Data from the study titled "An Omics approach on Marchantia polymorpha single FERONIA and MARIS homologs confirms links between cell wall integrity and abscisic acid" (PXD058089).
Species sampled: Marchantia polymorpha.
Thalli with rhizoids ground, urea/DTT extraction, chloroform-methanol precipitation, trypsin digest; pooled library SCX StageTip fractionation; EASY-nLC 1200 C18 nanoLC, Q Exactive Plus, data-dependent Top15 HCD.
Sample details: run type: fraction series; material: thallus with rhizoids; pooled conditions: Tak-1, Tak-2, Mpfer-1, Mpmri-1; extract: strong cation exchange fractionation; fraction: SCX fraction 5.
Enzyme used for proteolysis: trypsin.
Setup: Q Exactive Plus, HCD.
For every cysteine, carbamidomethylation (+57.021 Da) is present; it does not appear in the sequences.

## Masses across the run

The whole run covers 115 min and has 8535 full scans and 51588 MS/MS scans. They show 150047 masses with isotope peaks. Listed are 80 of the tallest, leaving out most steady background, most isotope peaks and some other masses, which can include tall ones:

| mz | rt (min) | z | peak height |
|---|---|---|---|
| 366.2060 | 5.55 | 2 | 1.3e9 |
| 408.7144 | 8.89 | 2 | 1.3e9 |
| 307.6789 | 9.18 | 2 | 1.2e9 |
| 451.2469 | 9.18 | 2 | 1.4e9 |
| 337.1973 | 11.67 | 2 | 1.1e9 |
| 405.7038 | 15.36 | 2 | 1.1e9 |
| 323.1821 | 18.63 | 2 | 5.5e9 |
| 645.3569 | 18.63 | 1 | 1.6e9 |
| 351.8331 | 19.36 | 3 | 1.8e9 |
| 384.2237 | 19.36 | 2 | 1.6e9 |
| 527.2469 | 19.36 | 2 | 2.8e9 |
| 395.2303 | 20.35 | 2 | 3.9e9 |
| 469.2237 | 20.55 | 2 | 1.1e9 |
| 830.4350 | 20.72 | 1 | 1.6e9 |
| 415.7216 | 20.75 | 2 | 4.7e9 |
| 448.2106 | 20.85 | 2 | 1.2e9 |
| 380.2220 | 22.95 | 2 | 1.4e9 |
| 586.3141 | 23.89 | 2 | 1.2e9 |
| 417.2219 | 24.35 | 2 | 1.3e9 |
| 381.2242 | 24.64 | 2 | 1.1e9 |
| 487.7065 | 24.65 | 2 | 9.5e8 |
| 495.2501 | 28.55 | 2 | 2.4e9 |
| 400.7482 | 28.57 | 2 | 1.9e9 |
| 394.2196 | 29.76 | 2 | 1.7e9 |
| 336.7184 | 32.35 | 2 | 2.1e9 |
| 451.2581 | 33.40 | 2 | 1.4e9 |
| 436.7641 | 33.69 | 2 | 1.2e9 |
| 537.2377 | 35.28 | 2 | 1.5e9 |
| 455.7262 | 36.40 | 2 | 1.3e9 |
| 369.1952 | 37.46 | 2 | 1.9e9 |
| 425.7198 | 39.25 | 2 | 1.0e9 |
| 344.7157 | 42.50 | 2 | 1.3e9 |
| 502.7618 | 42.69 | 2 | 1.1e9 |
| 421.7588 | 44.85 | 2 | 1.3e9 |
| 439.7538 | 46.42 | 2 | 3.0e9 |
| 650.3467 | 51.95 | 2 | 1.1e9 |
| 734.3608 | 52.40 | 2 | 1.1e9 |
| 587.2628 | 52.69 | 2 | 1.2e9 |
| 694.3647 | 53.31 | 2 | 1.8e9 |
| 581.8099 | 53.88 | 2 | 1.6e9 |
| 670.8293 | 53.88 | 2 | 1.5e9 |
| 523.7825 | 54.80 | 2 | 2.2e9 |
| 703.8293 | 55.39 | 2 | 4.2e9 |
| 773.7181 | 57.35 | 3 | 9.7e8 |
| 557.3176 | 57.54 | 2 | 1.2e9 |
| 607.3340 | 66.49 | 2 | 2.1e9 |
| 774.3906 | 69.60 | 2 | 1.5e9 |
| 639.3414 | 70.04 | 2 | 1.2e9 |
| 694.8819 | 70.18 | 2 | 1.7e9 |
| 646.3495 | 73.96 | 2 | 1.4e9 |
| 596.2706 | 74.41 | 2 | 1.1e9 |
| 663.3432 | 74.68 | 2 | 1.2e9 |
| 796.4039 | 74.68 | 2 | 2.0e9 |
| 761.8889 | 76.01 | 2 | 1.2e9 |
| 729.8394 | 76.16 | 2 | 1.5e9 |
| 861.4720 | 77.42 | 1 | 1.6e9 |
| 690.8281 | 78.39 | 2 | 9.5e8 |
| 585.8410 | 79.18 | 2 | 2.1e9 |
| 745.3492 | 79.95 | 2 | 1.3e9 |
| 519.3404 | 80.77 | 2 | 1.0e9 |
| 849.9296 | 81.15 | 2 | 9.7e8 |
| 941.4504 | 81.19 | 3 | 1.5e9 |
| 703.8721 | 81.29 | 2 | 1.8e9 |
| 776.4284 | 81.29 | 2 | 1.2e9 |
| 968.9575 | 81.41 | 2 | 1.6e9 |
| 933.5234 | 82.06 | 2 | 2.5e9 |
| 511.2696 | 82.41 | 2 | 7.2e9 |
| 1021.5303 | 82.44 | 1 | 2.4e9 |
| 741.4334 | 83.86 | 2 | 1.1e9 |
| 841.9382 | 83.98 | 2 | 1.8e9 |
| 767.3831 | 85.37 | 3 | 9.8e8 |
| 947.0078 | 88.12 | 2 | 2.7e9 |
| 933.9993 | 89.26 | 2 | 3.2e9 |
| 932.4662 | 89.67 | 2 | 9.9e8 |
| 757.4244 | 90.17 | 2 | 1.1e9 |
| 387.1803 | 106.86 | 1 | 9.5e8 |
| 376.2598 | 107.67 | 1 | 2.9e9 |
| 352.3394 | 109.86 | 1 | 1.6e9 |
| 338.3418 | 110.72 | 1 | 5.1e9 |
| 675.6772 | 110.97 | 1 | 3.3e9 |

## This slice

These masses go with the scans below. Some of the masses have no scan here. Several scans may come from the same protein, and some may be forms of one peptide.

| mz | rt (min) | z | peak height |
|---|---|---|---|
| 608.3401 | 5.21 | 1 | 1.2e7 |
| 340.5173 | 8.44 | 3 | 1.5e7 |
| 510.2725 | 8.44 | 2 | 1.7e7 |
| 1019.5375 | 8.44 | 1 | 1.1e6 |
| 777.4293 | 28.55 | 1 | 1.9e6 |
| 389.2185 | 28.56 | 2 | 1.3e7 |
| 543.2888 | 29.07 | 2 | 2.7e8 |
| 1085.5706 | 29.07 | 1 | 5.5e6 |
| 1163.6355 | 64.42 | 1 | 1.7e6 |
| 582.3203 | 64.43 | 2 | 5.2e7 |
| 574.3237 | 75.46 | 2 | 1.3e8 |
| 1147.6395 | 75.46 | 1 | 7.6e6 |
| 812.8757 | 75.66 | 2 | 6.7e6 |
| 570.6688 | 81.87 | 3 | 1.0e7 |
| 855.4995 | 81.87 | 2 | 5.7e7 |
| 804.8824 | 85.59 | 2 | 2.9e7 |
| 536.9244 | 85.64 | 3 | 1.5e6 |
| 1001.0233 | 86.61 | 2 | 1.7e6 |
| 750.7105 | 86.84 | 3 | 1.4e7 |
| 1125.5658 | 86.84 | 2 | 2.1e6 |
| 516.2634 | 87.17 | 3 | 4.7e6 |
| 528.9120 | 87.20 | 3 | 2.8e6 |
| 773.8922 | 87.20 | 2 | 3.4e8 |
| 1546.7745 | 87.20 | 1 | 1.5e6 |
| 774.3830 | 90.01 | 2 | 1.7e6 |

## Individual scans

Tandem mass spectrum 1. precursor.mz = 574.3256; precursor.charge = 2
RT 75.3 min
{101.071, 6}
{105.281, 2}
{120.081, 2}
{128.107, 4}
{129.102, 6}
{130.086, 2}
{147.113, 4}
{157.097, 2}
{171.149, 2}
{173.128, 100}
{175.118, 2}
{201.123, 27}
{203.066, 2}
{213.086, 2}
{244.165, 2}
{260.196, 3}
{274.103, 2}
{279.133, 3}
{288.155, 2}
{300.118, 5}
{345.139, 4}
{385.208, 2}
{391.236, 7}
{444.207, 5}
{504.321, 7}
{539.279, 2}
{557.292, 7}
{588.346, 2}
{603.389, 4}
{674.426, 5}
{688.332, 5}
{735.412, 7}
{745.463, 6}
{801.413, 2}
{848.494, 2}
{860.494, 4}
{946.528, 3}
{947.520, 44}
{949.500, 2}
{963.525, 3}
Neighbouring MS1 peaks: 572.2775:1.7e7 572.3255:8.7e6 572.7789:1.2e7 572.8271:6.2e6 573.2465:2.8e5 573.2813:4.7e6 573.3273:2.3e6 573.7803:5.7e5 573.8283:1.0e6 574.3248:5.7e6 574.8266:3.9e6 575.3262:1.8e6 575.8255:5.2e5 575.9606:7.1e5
Explained peaks: 147.113 is y1, 260.196 is y2, 391.236 is y3, 504.321 is y4, 603.389 is y5, 674.426 is y6, 745.463 is y7, 860.494 is y8, 947.520 is y9, 201.123 is b2, 288.155 is b3, 129.102 is y1-H2O, 130.086 is y1-NH3, 173.128 is a2, 203.066 is internal SD, 274.103 is internal SDA, 345.139 is internal SDAA
Likeliest peptide: TVSDAAVLMLK (prob. 99%)
From: CBS domain-containing protein (MARPO_0036s0073, A0A2R6X4Q1)

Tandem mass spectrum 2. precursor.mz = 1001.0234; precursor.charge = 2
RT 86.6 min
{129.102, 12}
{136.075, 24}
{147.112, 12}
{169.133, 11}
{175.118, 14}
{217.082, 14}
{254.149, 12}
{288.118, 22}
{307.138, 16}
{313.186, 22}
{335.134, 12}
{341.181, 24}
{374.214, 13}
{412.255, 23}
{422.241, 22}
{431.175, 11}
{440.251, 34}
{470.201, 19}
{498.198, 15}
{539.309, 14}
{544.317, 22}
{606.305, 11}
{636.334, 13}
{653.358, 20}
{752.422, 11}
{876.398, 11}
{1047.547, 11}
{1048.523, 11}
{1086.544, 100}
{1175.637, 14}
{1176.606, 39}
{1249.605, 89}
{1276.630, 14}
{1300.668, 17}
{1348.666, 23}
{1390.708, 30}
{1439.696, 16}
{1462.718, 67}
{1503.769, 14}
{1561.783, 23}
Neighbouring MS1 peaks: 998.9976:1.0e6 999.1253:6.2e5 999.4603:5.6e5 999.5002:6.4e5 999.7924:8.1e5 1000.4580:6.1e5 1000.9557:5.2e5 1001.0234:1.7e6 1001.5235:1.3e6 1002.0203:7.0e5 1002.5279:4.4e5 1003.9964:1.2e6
Explained peaks: 147.112 is y1, 876.398 is y8, 1086.544 is y10, 1249.605 is y11, 1348.666 is y12, 1462.718 is y13, 1561.783 is y14, 341.181 is b4, 440.251 is b5, 539.309 is b6, 653.358 is b7, 752.422 is b8, 129.102 is y1-H2O, 422.241 is b5-H2O, 636.334 is b7-NH3, 313.186 is a4, 412.255 is a5, 254.149 is internal GPV, 136.075 is Imm-Y
Likeliest peptide: VSGPVVNVYPLSSYTFGSK (prob. 90%)
From: Pre-mRNA cleavage factor Im 25 kDa subunit (AXG93_3825s1180, A0A176W816)
Apparently also in the isolation window: DSIDMYDNFDQIGLAQR (2+), giving 175.118 is y1, 374.214 is y3, 431.175 is b4, 544.317 is y5, 1047.547 is y9, 1276.630 is y11

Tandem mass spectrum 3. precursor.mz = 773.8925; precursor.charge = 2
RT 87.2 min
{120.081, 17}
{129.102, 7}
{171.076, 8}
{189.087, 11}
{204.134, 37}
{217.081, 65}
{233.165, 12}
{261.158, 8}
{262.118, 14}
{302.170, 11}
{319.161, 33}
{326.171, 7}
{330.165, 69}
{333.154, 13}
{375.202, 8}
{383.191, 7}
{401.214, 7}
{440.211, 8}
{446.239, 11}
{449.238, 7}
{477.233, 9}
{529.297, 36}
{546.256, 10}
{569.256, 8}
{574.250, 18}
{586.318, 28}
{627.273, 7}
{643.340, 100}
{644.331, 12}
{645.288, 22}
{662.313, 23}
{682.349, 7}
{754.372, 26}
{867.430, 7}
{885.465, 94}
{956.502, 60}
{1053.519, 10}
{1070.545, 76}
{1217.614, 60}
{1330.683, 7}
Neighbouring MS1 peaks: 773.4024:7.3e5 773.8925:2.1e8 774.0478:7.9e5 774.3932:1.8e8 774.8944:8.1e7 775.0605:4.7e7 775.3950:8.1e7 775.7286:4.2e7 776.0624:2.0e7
Explained peaks: 204.134 is y2, 319.161 is y3, 529.297 is y5, 586.318 is y6, 643.340 is y7, 885.465 is y9, 956.502 is y10, 1070.545 is y11, 1217.614 is y12, 217.081 is b2, 330.165 is b3, 477.233 is b4, 662.313 is b6, 129.102 is y1-H2O, 754.372 is y8-H2O, 1053.519 is y11-NH3, 574.250 is b5-NH3, 645.288 is b6-NH3, 189.087 is a2, 302.170 is a3, 449.238 is a4, 233.165 is internal IF-CO, 261.158 is internal IF, 262.118 is internal FN, 326.171 is internal PLD, 333.154 is internal FNA, 375.202 is internal IFN, 383.191 is internal GPLD, 446.239 is internal IFNA, 120.081 is Imm-F
Likeliest peptide: TDIFNALEGGPLDGK (prob. 99%)
From: CBS domain-containing protein (MARPO_0036s0073, A0A2R6X4Q1)

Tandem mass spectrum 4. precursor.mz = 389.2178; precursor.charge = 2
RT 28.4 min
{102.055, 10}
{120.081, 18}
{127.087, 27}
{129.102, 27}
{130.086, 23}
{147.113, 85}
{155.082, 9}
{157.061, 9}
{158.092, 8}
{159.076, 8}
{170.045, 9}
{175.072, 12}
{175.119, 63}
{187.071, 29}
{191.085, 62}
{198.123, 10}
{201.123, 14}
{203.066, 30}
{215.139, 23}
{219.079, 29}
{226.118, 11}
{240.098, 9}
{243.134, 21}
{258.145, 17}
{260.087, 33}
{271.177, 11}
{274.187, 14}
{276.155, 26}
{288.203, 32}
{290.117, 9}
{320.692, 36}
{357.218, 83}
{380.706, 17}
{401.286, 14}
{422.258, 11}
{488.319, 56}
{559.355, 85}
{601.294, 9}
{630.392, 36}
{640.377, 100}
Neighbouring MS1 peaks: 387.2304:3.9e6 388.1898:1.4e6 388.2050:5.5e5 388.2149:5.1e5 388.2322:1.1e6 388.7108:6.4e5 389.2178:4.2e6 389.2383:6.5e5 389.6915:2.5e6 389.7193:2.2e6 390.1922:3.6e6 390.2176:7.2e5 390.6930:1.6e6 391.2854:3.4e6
Explained peaks: 175.119 is y1, 288.203 is y2, 401.286 is y3, 488.319 is y4, 559.355 is y5, 630.392 is y6, 219.079 is b2, 290.117 is b3, 158.092 is y1-NH3, 271.177 is y2-NH3, 155.082 is b2-CH4SO, 226.118 is b3-CH4SO, 191.085 is a2, 357.218 is parent-CH4SO(2+), 380.706 is parent-NH3(2+)
Likeliest peptide: M[Oxidation]AASLLR (prob. 99%)
From: Peroxidase (AXG93_2956s1350, A0A176WD29)

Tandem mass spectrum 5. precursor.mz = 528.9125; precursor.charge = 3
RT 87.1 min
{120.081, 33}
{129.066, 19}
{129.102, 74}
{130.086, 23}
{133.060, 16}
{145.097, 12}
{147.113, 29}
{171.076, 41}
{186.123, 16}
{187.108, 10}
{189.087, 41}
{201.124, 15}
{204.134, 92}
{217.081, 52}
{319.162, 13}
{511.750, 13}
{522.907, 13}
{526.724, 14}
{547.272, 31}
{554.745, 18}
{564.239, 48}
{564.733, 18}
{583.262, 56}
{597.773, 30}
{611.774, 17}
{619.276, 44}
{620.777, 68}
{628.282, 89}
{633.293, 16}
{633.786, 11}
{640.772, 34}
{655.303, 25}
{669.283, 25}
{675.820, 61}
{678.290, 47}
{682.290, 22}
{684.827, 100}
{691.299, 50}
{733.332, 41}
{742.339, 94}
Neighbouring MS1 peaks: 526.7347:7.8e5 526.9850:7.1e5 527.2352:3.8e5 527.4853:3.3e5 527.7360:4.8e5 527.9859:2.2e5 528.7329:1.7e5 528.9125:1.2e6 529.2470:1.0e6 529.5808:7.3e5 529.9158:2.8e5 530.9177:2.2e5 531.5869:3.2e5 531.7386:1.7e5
Against scan 3, this peptide measures about 37.95 Da heavier. Recurring here: that scan's b2, y2 and y3.
Explained peaks: 147.113 is y1, 204.134 is y2, 319.162 is y3, 554.745 is y11(2+), 628.282 is y12(2+), 684.827 is y13(2+), 742.339 is y14(2+), 217.081 is b2, 129.102 is y1-H2O, 130.086 is y1-NH3, 186.123 is y2-H2O, 187.108 is y2-NH3, 619.276 is y12-H2O(2+), 675.820 is y13-H2O(2+), 733.332 is y14-H2O(2+), 189.087 is a2, 522.907 is parent-H2O(3+), 120.081 is Imm-F
Likeliest peptide: TDIFNALEGGPLDGK with a calcium ion in place of two protons (+37.947 Da); the site is not settled (prob. 90%)
From: CBS domain-containing protein (MARPO_0036s0073, A0A2R6X4Q1)

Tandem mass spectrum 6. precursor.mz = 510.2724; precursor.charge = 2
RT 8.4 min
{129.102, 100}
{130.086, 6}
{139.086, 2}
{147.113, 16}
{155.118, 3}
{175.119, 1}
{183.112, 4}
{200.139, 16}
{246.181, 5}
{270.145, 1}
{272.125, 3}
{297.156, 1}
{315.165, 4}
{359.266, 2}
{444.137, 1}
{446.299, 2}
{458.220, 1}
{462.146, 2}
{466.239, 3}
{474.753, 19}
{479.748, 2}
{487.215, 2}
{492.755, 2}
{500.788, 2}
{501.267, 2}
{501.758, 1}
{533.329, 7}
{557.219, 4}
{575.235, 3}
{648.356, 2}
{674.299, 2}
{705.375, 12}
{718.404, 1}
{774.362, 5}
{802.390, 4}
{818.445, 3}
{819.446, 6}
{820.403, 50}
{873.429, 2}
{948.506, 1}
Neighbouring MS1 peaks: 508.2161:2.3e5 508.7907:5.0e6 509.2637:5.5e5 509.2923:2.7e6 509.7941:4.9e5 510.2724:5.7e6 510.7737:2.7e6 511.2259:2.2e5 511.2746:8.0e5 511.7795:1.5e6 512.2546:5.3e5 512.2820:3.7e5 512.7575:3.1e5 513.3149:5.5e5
Explained peaks: 147.113 is y1, 246.181 is y2, 359.266 is y3, 446.299 is y4, 533.329 is y5, 648.356 is y6, 705.375 is y7, 820.403 is y8, 948.506 is y9, 474.753 is y9(2+), 200.139 is b2, 315.165 is b3, 487.215 is b5, 774.362 is b8, 873.429 is b9, 129.102 is y1-H2O, 130.086 is y1-NH3, 802.390 is y8-H2O, 466.239 is y9-NH3(2+), 183.112 is b2-NH3, 297.156 is b3-H2O, 557.219 is b6-NH3, 501.267 is parent-H2O(2+), 501.758 is parent-NH3(2+)
Likeliest peptide: AKDGDSSLVK (prob. 99%)
From: CBS domain-containing protein (MARPO_0036s0073, A0A2R6X4Q1)

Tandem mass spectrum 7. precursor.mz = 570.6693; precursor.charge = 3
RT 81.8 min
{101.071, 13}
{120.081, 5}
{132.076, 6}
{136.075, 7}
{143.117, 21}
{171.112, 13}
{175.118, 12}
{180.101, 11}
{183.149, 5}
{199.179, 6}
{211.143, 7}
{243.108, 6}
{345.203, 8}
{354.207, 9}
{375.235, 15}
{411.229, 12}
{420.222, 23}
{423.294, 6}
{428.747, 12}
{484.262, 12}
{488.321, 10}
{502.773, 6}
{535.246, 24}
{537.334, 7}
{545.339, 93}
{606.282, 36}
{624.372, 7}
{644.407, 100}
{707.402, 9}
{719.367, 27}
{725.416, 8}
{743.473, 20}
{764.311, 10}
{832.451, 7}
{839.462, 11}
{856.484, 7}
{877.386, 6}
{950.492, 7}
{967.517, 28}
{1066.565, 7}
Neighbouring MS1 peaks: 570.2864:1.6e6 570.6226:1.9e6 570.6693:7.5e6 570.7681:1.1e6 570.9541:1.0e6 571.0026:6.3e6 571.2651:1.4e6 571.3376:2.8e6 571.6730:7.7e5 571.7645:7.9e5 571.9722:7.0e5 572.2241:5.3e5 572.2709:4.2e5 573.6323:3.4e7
Explained peaks: 175.118 is y1, 375.235 is y3, 488.321 is y4, 545.339 is y5, 644.407 is y6, 743.473 is y7, 211.143 is b2, 423.294 is b4, 537.334 is b5, 624.372 is b6, 725.416 is b7, 839.462 is b8, 967.517 is b9, 707.402 is b7-H2O, 950.492 is b9-NH3, 183.149 is a2, 143.117 is internal GI-CO, 171.112 is internal GI, 243.108 is internal NQ, 101.071 is Imm-Q
Likeliest peptide: IPIVNSTNQVVGIVTR (prob. 98%)
From: CBS domain-containing protein (MARPO_0036s0073, A0A2R6X4Q1)

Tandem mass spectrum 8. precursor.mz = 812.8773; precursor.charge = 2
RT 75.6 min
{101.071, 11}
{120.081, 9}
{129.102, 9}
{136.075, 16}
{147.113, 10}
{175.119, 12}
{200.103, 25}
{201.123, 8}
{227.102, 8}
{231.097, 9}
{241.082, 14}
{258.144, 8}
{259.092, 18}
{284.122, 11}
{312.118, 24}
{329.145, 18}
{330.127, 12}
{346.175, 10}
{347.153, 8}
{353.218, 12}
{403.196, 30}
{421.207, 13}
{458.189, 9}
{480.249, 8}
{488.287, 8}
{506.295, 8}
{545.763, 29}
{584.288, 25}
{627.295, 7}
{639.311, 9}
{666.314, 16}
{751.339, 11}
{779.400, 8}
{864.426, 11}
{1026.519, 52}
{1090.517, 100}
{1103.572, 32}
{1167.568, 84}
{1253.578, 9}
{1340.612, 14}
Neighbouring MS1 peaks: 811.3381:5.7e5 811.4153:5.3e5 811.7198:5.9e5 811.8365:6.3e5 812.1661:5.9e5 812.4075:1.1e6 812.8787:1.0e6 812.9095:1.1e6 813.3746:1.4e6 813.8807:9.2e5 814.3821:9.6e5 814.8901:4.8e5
Explained peaks: 147.113 is y1, 480.249 is y4, 666.314 is y6, 779.400 is y7, 1167.568 is y11, 584.288 is y11(2+), 259.092 is b2, 330.127 is b3, 458.189 is b4, 129.102 is y1-H2O, 1103.572 is y11-CH4SO, 639.311 is y12-H2O(2+), 241.082 is b2-H2O, 312.118 is b3-H2O, 231.097 is a2, 329.145 is internal EAQ, 101.071 is Imm-Q, 120.081 is Imm-F
Likeliest peptide: EEAQPGSFLADVM[Oxidation]SK (prob. 99%)
From: CBS domain-containing protein (MARPO_0036s0073, A0A2R6X4Q1)
Apparently also in the isolation window: LGISYPELTEM[Oxidation]QAR (2+), giving 175.119 is y1, 751.339 is y6, 864.426 is y7, 1090.517 is y9, 1253.578 is y10, 1340.612 is y11

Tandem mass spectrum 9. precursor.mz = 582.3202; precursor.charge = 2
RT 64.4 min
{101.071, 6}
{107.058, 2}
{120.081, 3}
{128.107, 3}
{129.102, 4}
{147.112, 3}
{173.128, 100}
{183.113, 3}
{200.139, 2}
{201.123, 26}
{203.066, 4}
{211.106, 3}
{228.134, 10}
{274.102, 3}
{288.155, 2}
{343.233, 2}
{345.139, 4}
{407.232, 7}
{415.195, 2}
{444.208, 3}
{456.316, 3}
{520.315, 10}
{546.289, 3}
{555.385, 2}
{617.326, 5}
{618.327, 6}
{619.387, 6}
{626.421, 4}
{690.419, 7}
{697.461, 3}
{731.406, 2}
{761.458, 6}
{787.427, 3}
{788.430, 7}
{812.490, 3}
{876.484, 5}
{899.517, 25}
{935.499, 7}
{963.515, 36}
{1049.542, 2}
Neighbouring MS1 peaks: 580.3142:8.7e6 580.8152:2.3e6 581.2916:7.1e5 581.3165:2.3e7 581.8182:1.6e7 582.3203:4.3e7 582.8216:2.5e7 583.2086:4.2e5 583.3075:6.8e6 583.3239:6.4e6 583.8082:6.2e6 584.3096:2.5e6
Relative to scan 1, this peptide measures about 15.99 Da heavier. Shared peaks include that scan's b2, b3 and y1. Moved by the same mass: that scan's y3 to 407.232, y4 to 520.315, y5 to 619.387, y6 to 690.419, y7 to 761.458.
Explained peaks: 147.112 is y1, 407.232 is y3, 520.315 is y4, 619.387 is y5, 690.419 is y6, 761.458 is y7, 876.484 is y8, 963.515 is y9, 201.123 is b2, 288.155 is b3, 129.102 is y1-H2O, 343.233 is y3-CH4SO, 456.316 is y4-CH4SO, 555.385 is y5-CH4SO, 626.421 is y6-CH4SO, 697.461 is y7-CH4SO, 812.490 is y8-CH4SO, 899.517 is y9-CH4SO, 183.113 is b2-H2O, 173.128 is a2, 203.066 is internal SD, 274.102 is internal SDA, 345.139 is internal SDAA
Likeliest peptide: TVSDAAVLM[Oxidation]LK (prob. 99%)
From: CBS domain-containing protein (MARPO_0036s0073, A0A2R6X4Q1)

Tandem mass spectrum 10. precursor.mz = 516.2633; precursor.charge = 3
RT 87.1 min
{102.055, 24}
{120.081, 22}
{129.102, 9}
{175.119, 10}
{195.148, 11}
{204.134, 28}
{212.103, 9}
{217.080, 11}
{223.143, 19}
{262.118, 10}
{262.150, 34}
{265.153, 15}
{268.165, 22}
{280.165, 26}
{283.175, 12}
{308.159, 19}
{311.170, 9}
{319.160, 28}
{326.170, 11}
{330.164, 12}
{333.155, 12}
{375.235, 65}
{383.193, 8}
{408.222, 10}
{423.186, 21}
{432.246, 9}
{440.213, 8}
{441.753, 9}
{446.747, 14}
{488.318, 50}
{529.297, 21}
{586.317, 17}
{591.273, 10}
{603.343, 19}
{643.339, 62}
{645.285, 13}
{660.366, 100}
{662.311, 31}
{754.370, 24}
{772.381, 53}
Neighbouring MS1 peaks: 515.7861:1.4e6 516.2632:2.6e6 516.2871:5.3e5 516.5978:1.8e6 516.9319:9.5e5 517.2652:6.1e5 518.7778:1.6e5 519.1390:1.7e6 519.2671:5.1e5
Same neutral mass as scan 3, at another charge and at about the same time. The peaks in common include that scan's b2, b3, b6, y2, y3, y5, y6 and y7.
Explained peaks: 204.134 is y2, 319.160 is y3, 432.246 is y4, 529.297 is y5, 265.153 is y5(2+), 586.317 is y6, 643.339 is y7, 772.381 is y8, 217.080 is b2, 330.164 is b3, 591.273 is b5, 662.311 is b6, 129.102 is y1-H2O, 754.370 is y8-H2O, 645.285 is b6-NH3, 212.103 is internal GGP, 268.165 is internal GPL, 326.170 is internal PLD, 333.155 is internal FNA, 383.193 is internal GPLD, 102.055 is Imm-E, 120.081 is Imm-F
Likeliest peptide: TDIFNALEGGPLDGK (prob. 99%)
From: CBS domain-containing protein (MARPO_0036s0073, A0A2R6X4Q1)

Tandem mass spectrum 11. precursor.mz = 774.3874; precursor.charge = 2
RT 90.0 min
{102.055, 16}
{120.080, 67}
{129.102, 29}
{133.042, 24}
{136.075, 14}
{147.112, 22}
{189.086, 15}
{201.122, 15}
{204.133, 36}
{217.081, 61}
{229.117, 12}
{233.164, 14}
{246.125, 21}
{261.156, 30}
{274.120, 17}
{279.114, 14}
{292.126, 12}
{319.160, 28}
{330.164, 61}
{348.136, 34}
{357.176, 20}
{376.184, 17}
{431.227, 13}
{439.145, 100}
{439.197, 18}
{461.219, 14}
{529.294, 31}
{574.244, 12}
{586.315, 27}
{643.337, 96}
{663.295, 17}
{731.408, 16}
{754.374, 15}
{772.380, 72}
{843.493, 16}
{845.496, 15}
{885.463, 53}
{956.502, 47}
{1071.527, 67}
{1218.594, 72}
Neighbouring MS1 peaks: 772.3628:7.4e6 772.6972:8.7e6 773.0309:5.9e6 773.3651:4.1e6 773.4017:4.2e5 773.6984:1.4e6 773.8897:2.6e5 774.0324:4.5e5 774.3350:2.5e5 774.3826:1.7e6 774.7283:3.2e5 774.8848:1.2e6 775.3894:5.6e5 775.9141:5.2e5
Compared with scan 3, the neutral mass is about 0.99 Da heavier. Shared peaks include that scan's b3, y2, y3, y5, y6, y7, y9 and y10. Moved by the same mass: that scan's b6 to 663.295, y11 to 1071.527, y12 to 1218.594.
Explained peaks: 147.112 is y1, 204.133 is y2, 319.160 is y3, 529.294 is y5, 586.315 is y6, 643.337 is y7, 772.380 is y8, 885.463 is y9, 956.502 is y10, 1071.527 is y11, 1218.594 is y12, 217.081 is b2, 330.164 is b3, 663.295 is b6, 129.102 is y1-H2O, 754.374 is y8-H2O, 574.244 is b5-H2O, 189.086 is a2, 201.122 is internal DI-CO, 229.117 is internal DI, 357.176 is internal LEGG, 376.184 is internal DIF, 102.055 is Imm-E, 120.080 is Imm-F
Likeliest peptide: TDIFN[Deamidated]ALEGGPLDGK (prob. 90%)
From: CBS domain-containing protein (MARPO_0036s0073, A0A2R6X4Q1)

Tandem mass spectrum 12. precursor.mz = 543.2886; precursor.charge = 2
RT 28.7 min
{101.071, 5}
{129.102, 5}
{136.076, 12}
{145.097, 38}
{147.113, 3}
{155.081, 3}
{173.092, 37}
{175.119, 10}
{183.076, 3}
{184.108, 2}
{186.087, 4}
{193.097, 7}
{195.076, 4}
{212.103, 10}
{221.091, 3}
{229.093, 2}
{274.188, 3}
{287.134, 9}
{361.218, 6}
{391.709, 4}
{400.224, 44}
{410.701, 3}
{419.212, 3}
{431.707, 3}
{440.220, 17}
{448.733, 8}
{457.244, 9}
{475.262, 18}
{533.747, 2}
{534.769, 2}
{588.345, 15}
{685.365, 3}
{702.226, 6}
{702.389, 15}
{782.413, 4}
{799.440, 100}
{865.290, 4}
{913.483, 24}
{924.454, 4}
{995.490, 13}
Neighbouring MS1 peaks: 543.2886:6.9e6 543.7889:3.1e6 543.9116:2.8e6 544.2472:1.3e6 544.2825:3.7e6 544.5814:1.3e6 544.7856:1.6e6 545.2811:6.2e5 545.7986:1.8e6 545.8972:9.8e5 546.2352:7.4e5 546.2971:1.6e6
Explained peaks: 175.119 is y1, 274.188 is y2, 361.218 is y3, 475.262 is y4, 588.345 is y5, 702.389 is y6, 799.440 is y7, 400.224 is y7(2+), 913.483 is y8, 457.244 is y8(2+), 173.092 is b2, 287.134 is b3, 685.365 is y6-NH3, 782.413 is y7-NH3, 391.709 is y7-NH3(2+), 448.733 is y8-NH3(2+), 155.081 is b2-H2O, 145.097 is a2, 534.769 is parent-NH3(2+), 184.108 is internal NP-CO, 186.087 is internal AN, 212.103 is internal NP
Likeliest peptide: TANPNINSVR (prob. 99%)
From: Peroxidase (AXG93_2956s1350, A0A176WD29)

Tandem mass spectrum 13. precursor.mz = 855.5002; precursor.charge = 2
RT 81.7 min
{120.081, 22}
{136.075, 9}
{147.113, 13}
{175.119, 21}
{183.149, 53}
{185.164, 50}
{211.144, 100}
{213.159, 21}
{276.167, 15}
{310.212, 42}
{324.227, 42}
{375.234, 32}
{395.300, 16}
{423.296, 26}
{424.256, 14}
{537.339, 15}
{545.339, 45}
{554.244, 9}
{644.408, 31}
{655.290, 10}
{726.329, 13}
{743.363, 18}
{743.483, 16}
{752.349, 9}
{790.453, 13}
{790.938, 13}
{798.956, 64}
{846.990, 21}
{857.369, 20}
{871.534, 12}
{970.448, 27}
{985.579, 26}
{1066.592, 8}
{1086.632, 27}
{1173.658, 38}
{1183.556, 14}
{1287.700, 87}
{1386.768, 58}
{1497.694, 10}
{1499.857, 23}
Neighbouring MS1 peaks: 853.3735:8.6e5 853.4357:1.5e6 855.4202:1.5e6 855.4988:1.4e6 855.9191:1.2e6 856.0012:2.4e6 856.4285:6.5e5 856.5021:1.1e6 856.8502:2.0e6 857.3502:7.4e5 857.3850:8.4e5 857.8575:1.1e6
The same neutral mass as scan 7, in a different charge state and at about the same time. The peaks in common include that scan's b2, b4, b5, y1, y3, y5, y6 and y7.
Explained peaks: 175.119 is y1, 276.167 is y2, 375.234 is y3, 545.339 is y5, 644.408 is y6, 743.483 is y7, 871.534 is y8, 985.579 is y9, 1086.632 is y10, 1173.658 is y11, 1287.700 is y12, 1386.768 is y13, 1499.857 is y14, 798.956 is y15(2+), 211.144 is b2, 324.227 is b3, 423.296 is b4, 537.339 is b5, 1066.592 is b10, 183.149 is a2, 395.300 is a4, 846.990 is parent-NH3(2+), 185.164 is internal IV-CO, 213.159 is internal IV, 310.212 is internal PIV, 424.256 is internal PIVN
Likeliest peptide: IPIVNSTNQVVGIVTR (prob. 99%)
From: CBS domain-containing protein (MARPO_0036s0073, A0A2R6X4Q1)

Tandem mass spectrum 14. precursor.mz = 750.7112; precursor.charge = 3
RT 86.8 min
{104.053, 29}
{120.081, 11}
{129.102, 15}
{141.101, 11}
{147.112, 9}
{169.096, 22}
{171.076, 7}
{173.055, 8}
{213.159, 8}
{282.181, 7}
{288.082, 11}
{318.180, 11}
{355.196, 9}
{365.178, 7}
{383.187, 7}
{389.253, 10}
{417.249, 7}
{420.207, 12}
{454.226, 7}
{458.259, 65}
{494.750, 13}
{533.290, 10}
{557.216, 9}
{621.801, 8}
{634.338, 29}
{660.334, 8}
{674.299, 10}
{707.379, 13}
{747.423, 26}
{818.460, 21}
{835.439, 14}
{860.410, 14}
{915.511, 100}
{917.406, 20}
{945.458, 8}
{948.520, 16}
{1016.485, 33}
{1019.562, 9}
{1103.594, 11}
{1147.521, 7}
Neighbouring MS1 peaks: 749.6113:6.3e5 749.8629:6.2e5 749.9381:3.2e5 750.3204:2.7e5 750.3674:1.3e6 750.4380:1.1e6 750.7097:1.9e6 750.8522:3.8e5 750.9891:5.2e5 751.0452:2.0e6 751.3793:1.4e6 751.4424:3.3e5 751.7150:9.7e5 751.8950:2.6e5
Explained peaks: 147.112 is y1, 420.207 is y4, 533.290 is y5, 634.338 is y6, 747.423 is y7, 818.460 is y8, 915.511 is y9, 458.259 is y9(2+), 1103.594 is y11, 173.055 is b2, 288.082 is b3, 674.299 is b7, 1016.485 is b10, 1147.521 is b11, 129.102 is y1-H2O, 557.216 is b6-H2O, 141.101 is internal PA-CO, 169.096 is internal PA, 213.159 is internal LV, 282.181 is internal PAI, 104.053 is Imm-M
Likeliest peptide: DGDSSLVKDVMSTPAITLSADK (prob. 99%)
From: CBS domain-containing protein (MARPO_0036s0073, A0A2R6X4Q1)

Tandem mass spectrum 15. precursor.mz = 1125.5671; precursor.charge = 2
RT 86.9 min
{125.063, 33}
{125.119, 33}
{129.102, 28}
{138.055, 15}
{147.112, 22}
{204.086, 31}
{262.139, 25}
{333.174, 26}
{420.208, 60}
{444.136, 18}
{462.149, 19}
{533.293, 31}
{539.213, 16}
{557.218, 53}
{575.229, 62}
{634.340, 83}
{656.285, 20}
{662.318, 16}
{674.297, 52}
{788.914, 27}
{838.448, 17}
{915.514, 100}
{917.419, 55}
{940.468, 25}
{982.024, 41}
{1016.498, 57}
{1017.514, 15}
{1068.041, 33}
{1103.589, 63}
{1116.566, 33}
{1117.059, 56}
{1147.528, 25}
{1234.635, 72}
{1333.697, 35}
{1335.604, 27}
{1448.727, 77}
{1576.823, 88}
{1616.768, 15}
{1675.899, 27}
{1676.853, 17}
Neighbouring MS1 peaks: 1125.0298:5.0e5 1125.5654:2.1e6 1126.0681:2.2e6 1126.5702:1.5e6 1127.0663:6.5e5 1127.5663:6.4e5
Same neutral mass as scan 14, at another charge and at about the same time. Shared peaks include that scan's b10, b11, y1, y4, y5, y6, y9 and y11.
Explained peaks: 147.112 is y1, 262.139 is y2, 333.174 is y3, 420.208 is y4, 533.293 is y5, 634.340 is y6, 915.514 is y9, 1103.589 is y11, 1234.635 is y12, 1333.697 is y13, 1448.727 is y14, 1576.823 is y15, 788.914 is y15(2+), 1675.899 is y16, 838.448 is y16(2+), 982.024 is y19(2+), 1068.041 is y21(2+), 462.149 is b5, 575.229 is b6, 674.297 is b7, 917.419 is b9, 1016.498 is b10, 1147.528 is b11, 1335.604 is b13, 1616.768 is b16, 129.102 is y1-H2O, 444.136 is b5-H2O, 557.218 is b6-H2O, 656.285 is b7-H2O, 1116.566 is parent-H2O(2+), 1117.059 is parent-NH3(2+)
Likeliest peptide: DGDSSLVKDVMSTPAITLSADK (prob. 99%)
From: CBS domain-containing protein (MARPO_0036s0073, A0A2R6X4Q1)

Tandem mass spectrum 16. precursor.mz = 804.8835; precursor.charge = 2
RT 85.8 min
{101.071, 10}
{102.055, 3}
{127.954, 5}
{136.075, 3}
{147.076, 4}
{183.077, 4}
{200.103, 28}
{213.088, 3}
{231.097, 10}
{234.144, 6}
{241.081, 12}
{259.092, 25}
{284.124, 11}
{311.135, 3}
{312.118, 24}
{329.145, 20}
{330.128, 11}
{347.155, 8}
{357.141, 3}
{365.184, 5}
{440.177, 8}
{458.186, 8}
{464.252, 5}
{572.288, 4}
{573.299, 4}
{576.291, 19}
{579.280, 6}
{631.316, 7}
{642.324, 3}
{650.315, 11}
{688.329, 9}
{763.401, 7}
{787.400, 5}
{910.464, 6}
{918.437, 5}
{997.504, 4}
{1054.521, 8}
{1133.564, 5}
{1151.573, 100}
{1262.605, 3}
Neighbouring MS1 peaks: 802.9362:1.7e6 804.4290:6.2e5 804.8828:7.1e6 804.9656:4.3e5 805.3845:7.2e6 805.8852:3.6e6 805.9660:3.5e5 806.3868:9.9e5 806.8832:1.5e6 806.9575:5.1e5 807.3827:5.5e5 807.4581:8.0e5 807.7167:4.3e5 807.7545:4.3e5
Relative to scan 8, the neutral mass is about 15.99 Da lighter. Shared peaks include that scan's b2, b3 and b4. Moved by the same mass, divided by the ion's charge: scan 8's y4 to 464.252, y6 to 650.315, y7 to 763.401, y11 to 1151.573, y11(2+) to 576.291.
Explained peaks: 234.144 is y2, 365.184 is y3, 464.252 is y4, 579.280 is y5, 650.315 is y6, 763.401 is y7, 910.464 is y8, 997.504 is y9, 1054.521 is y10, 1151.573 is y11, 576.291 is y11(2+), 259.092 is b2, 330.128 is b3, 458.186 is b4, 1133.564 is y11-H2O, 1262.605 is y12-NH3, 631.316 is y12-H2O(2+), 241.081 is b2-H2O, 312.118 is b3-H2O, 440.177 is b4-H2O, 102.055 is a1, 231.097 is a2, 200.103 is internal AQ, 311.135 is internal EAQ-H2O, 329.145 is internal EAQ, 573.299 is internal PGSFLA, 101.071 is Imm-Q
Likeliest peptide: EEAQPGSFLADVMSK (prob. 99%)
From: CBS domain-containing protein (MARPO_0036s0073, A0A2R6X4Q1)

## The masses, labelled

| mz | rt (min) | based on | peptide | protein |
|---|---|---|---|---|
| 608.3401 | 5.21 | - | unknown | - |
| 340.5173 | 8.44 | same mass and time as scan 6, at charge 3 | AKDGDSSLVK | CBS domain-containing protein (A0A2R6X4Q1) |
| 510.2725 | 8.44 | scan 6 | AKDGDSSLVK | CBS domain-containing protein (A0A2R6X4Q1) |
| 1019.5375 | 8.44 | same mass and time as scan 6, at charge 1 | AKDGDSSLVK | CBS domain-containing protein (A0A2R6X4Q1) |
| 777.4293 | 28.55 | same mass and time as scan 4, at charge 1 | M[Oxidation]AASLLR | Peroxidase (A0A176WD29) |
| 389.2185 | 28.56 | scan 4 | M[Oxidation]AASLLR | Peroxidase (A0A176WD29) |
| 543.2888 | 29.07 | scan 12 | TANPNINSVR | Peroxidase (A0A176WD29) |
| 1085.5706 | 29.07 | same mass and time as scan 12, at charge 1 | TANPNINSVR | Peroxidase (A0A176WD29) |
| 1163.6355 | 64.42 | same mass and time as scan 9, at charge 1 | TVSDAAVLM[Oxidation]LK | CBS domain-containing protein (A0A2R6X4Q1) |
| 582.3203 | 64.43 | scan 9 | TVSDAAVLM[Oxidation]LK | CBS domain-containing protein (A0A2R6X4Q1) |
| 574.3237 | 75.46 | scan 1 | TVSDAAVLMLK | CBS domain-containing protein (A0A2R6X4Q1) |
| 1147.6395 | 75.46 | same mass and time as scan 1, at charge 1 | TVSDAAVLMLK | CBS domain-containing protein (A0A2R6X4Q1) |
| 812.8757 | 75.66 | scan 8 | EEAQPGSFLADVM[Oxidation]SK | CBS domain-containing protein (A0A2R6X4Q1) |
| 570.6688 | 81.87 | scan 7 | IPIVNSTNQVVGIVTR | CBS domain-containing protein (A0A2R6X4Q1) |
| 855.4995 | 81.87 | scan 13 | IPIVNSTNQVVGIVTR | CBS domain-containing protein (A0A2R6X4Q1) |
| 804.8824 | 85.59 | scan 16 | EEAQPGSFLADVMSK | CBS domain-containing protein (A0A2R6X4Q1) |
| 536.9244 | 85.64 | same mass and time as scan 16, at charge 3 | EEAQPGSFLADVMSK | CBS domain-containing protein (A0A2R6X4Q1) |
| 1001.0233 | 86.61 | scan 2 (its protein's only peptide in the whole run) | VSGPVVNVYPLSSYTFGSK | Pre-mRNA cleavage factor Im 25 kDa subunit (A0A176W816) (rests on one peptide) |
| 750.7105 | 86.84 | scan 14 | DGDSSLVKDVMSTPAITLSADK | CBS domain-containing protein (A0A2R6X4Q1) |
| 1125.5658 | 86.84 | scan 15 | DGDSSLVKDVMSTPAITLSADK | CBS domain-containing protein (A0A2R6X4Q1) |
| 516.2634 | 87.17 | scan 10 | TDIFNALEGGPLDGK | CBS domain-containing protein (A0A2R6X4Q1) |
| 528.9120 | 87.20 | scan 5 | TDIFNALEGGPLDGK, carrying a calcium ion in place of two protons (+37.947 Da) at an undetermined site | CBS domain-containing protein (A0A2R6X4Q1) |
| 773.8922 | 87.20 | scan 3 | TDIFNALEGGPLDGK | CBS domain-containing protein (A0A2R6X4Q1) |
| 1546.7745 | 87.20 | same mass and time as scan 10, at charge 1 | TDIFNALEGGPLDGK | CBS domain-containing protein (A0A2R6X4Q1) |
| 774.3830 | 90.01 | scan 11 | TDIFN[Deamidated]ALEGGPLDGK | CBS domain-containing protein (A0A2R6X4Q1) |

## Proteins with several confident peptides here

- Scans 1, 3, 5, 6, 7, 8, 9, 10, 11, 13, 14, 15 and 16: 6 peptides of CBS domain-containing protein (MARPO_0036s0073, A0A2R6X4Q1). These scans cover residues 113-127, 172-206 and 212-242 of its 242 residues.
- Scans 4 and 12: 2 peptides of Peroxidase (AXG93_2956s1350, A0A176WD29). These scans cover residues 63-69 and 98-107 of its 348 residues.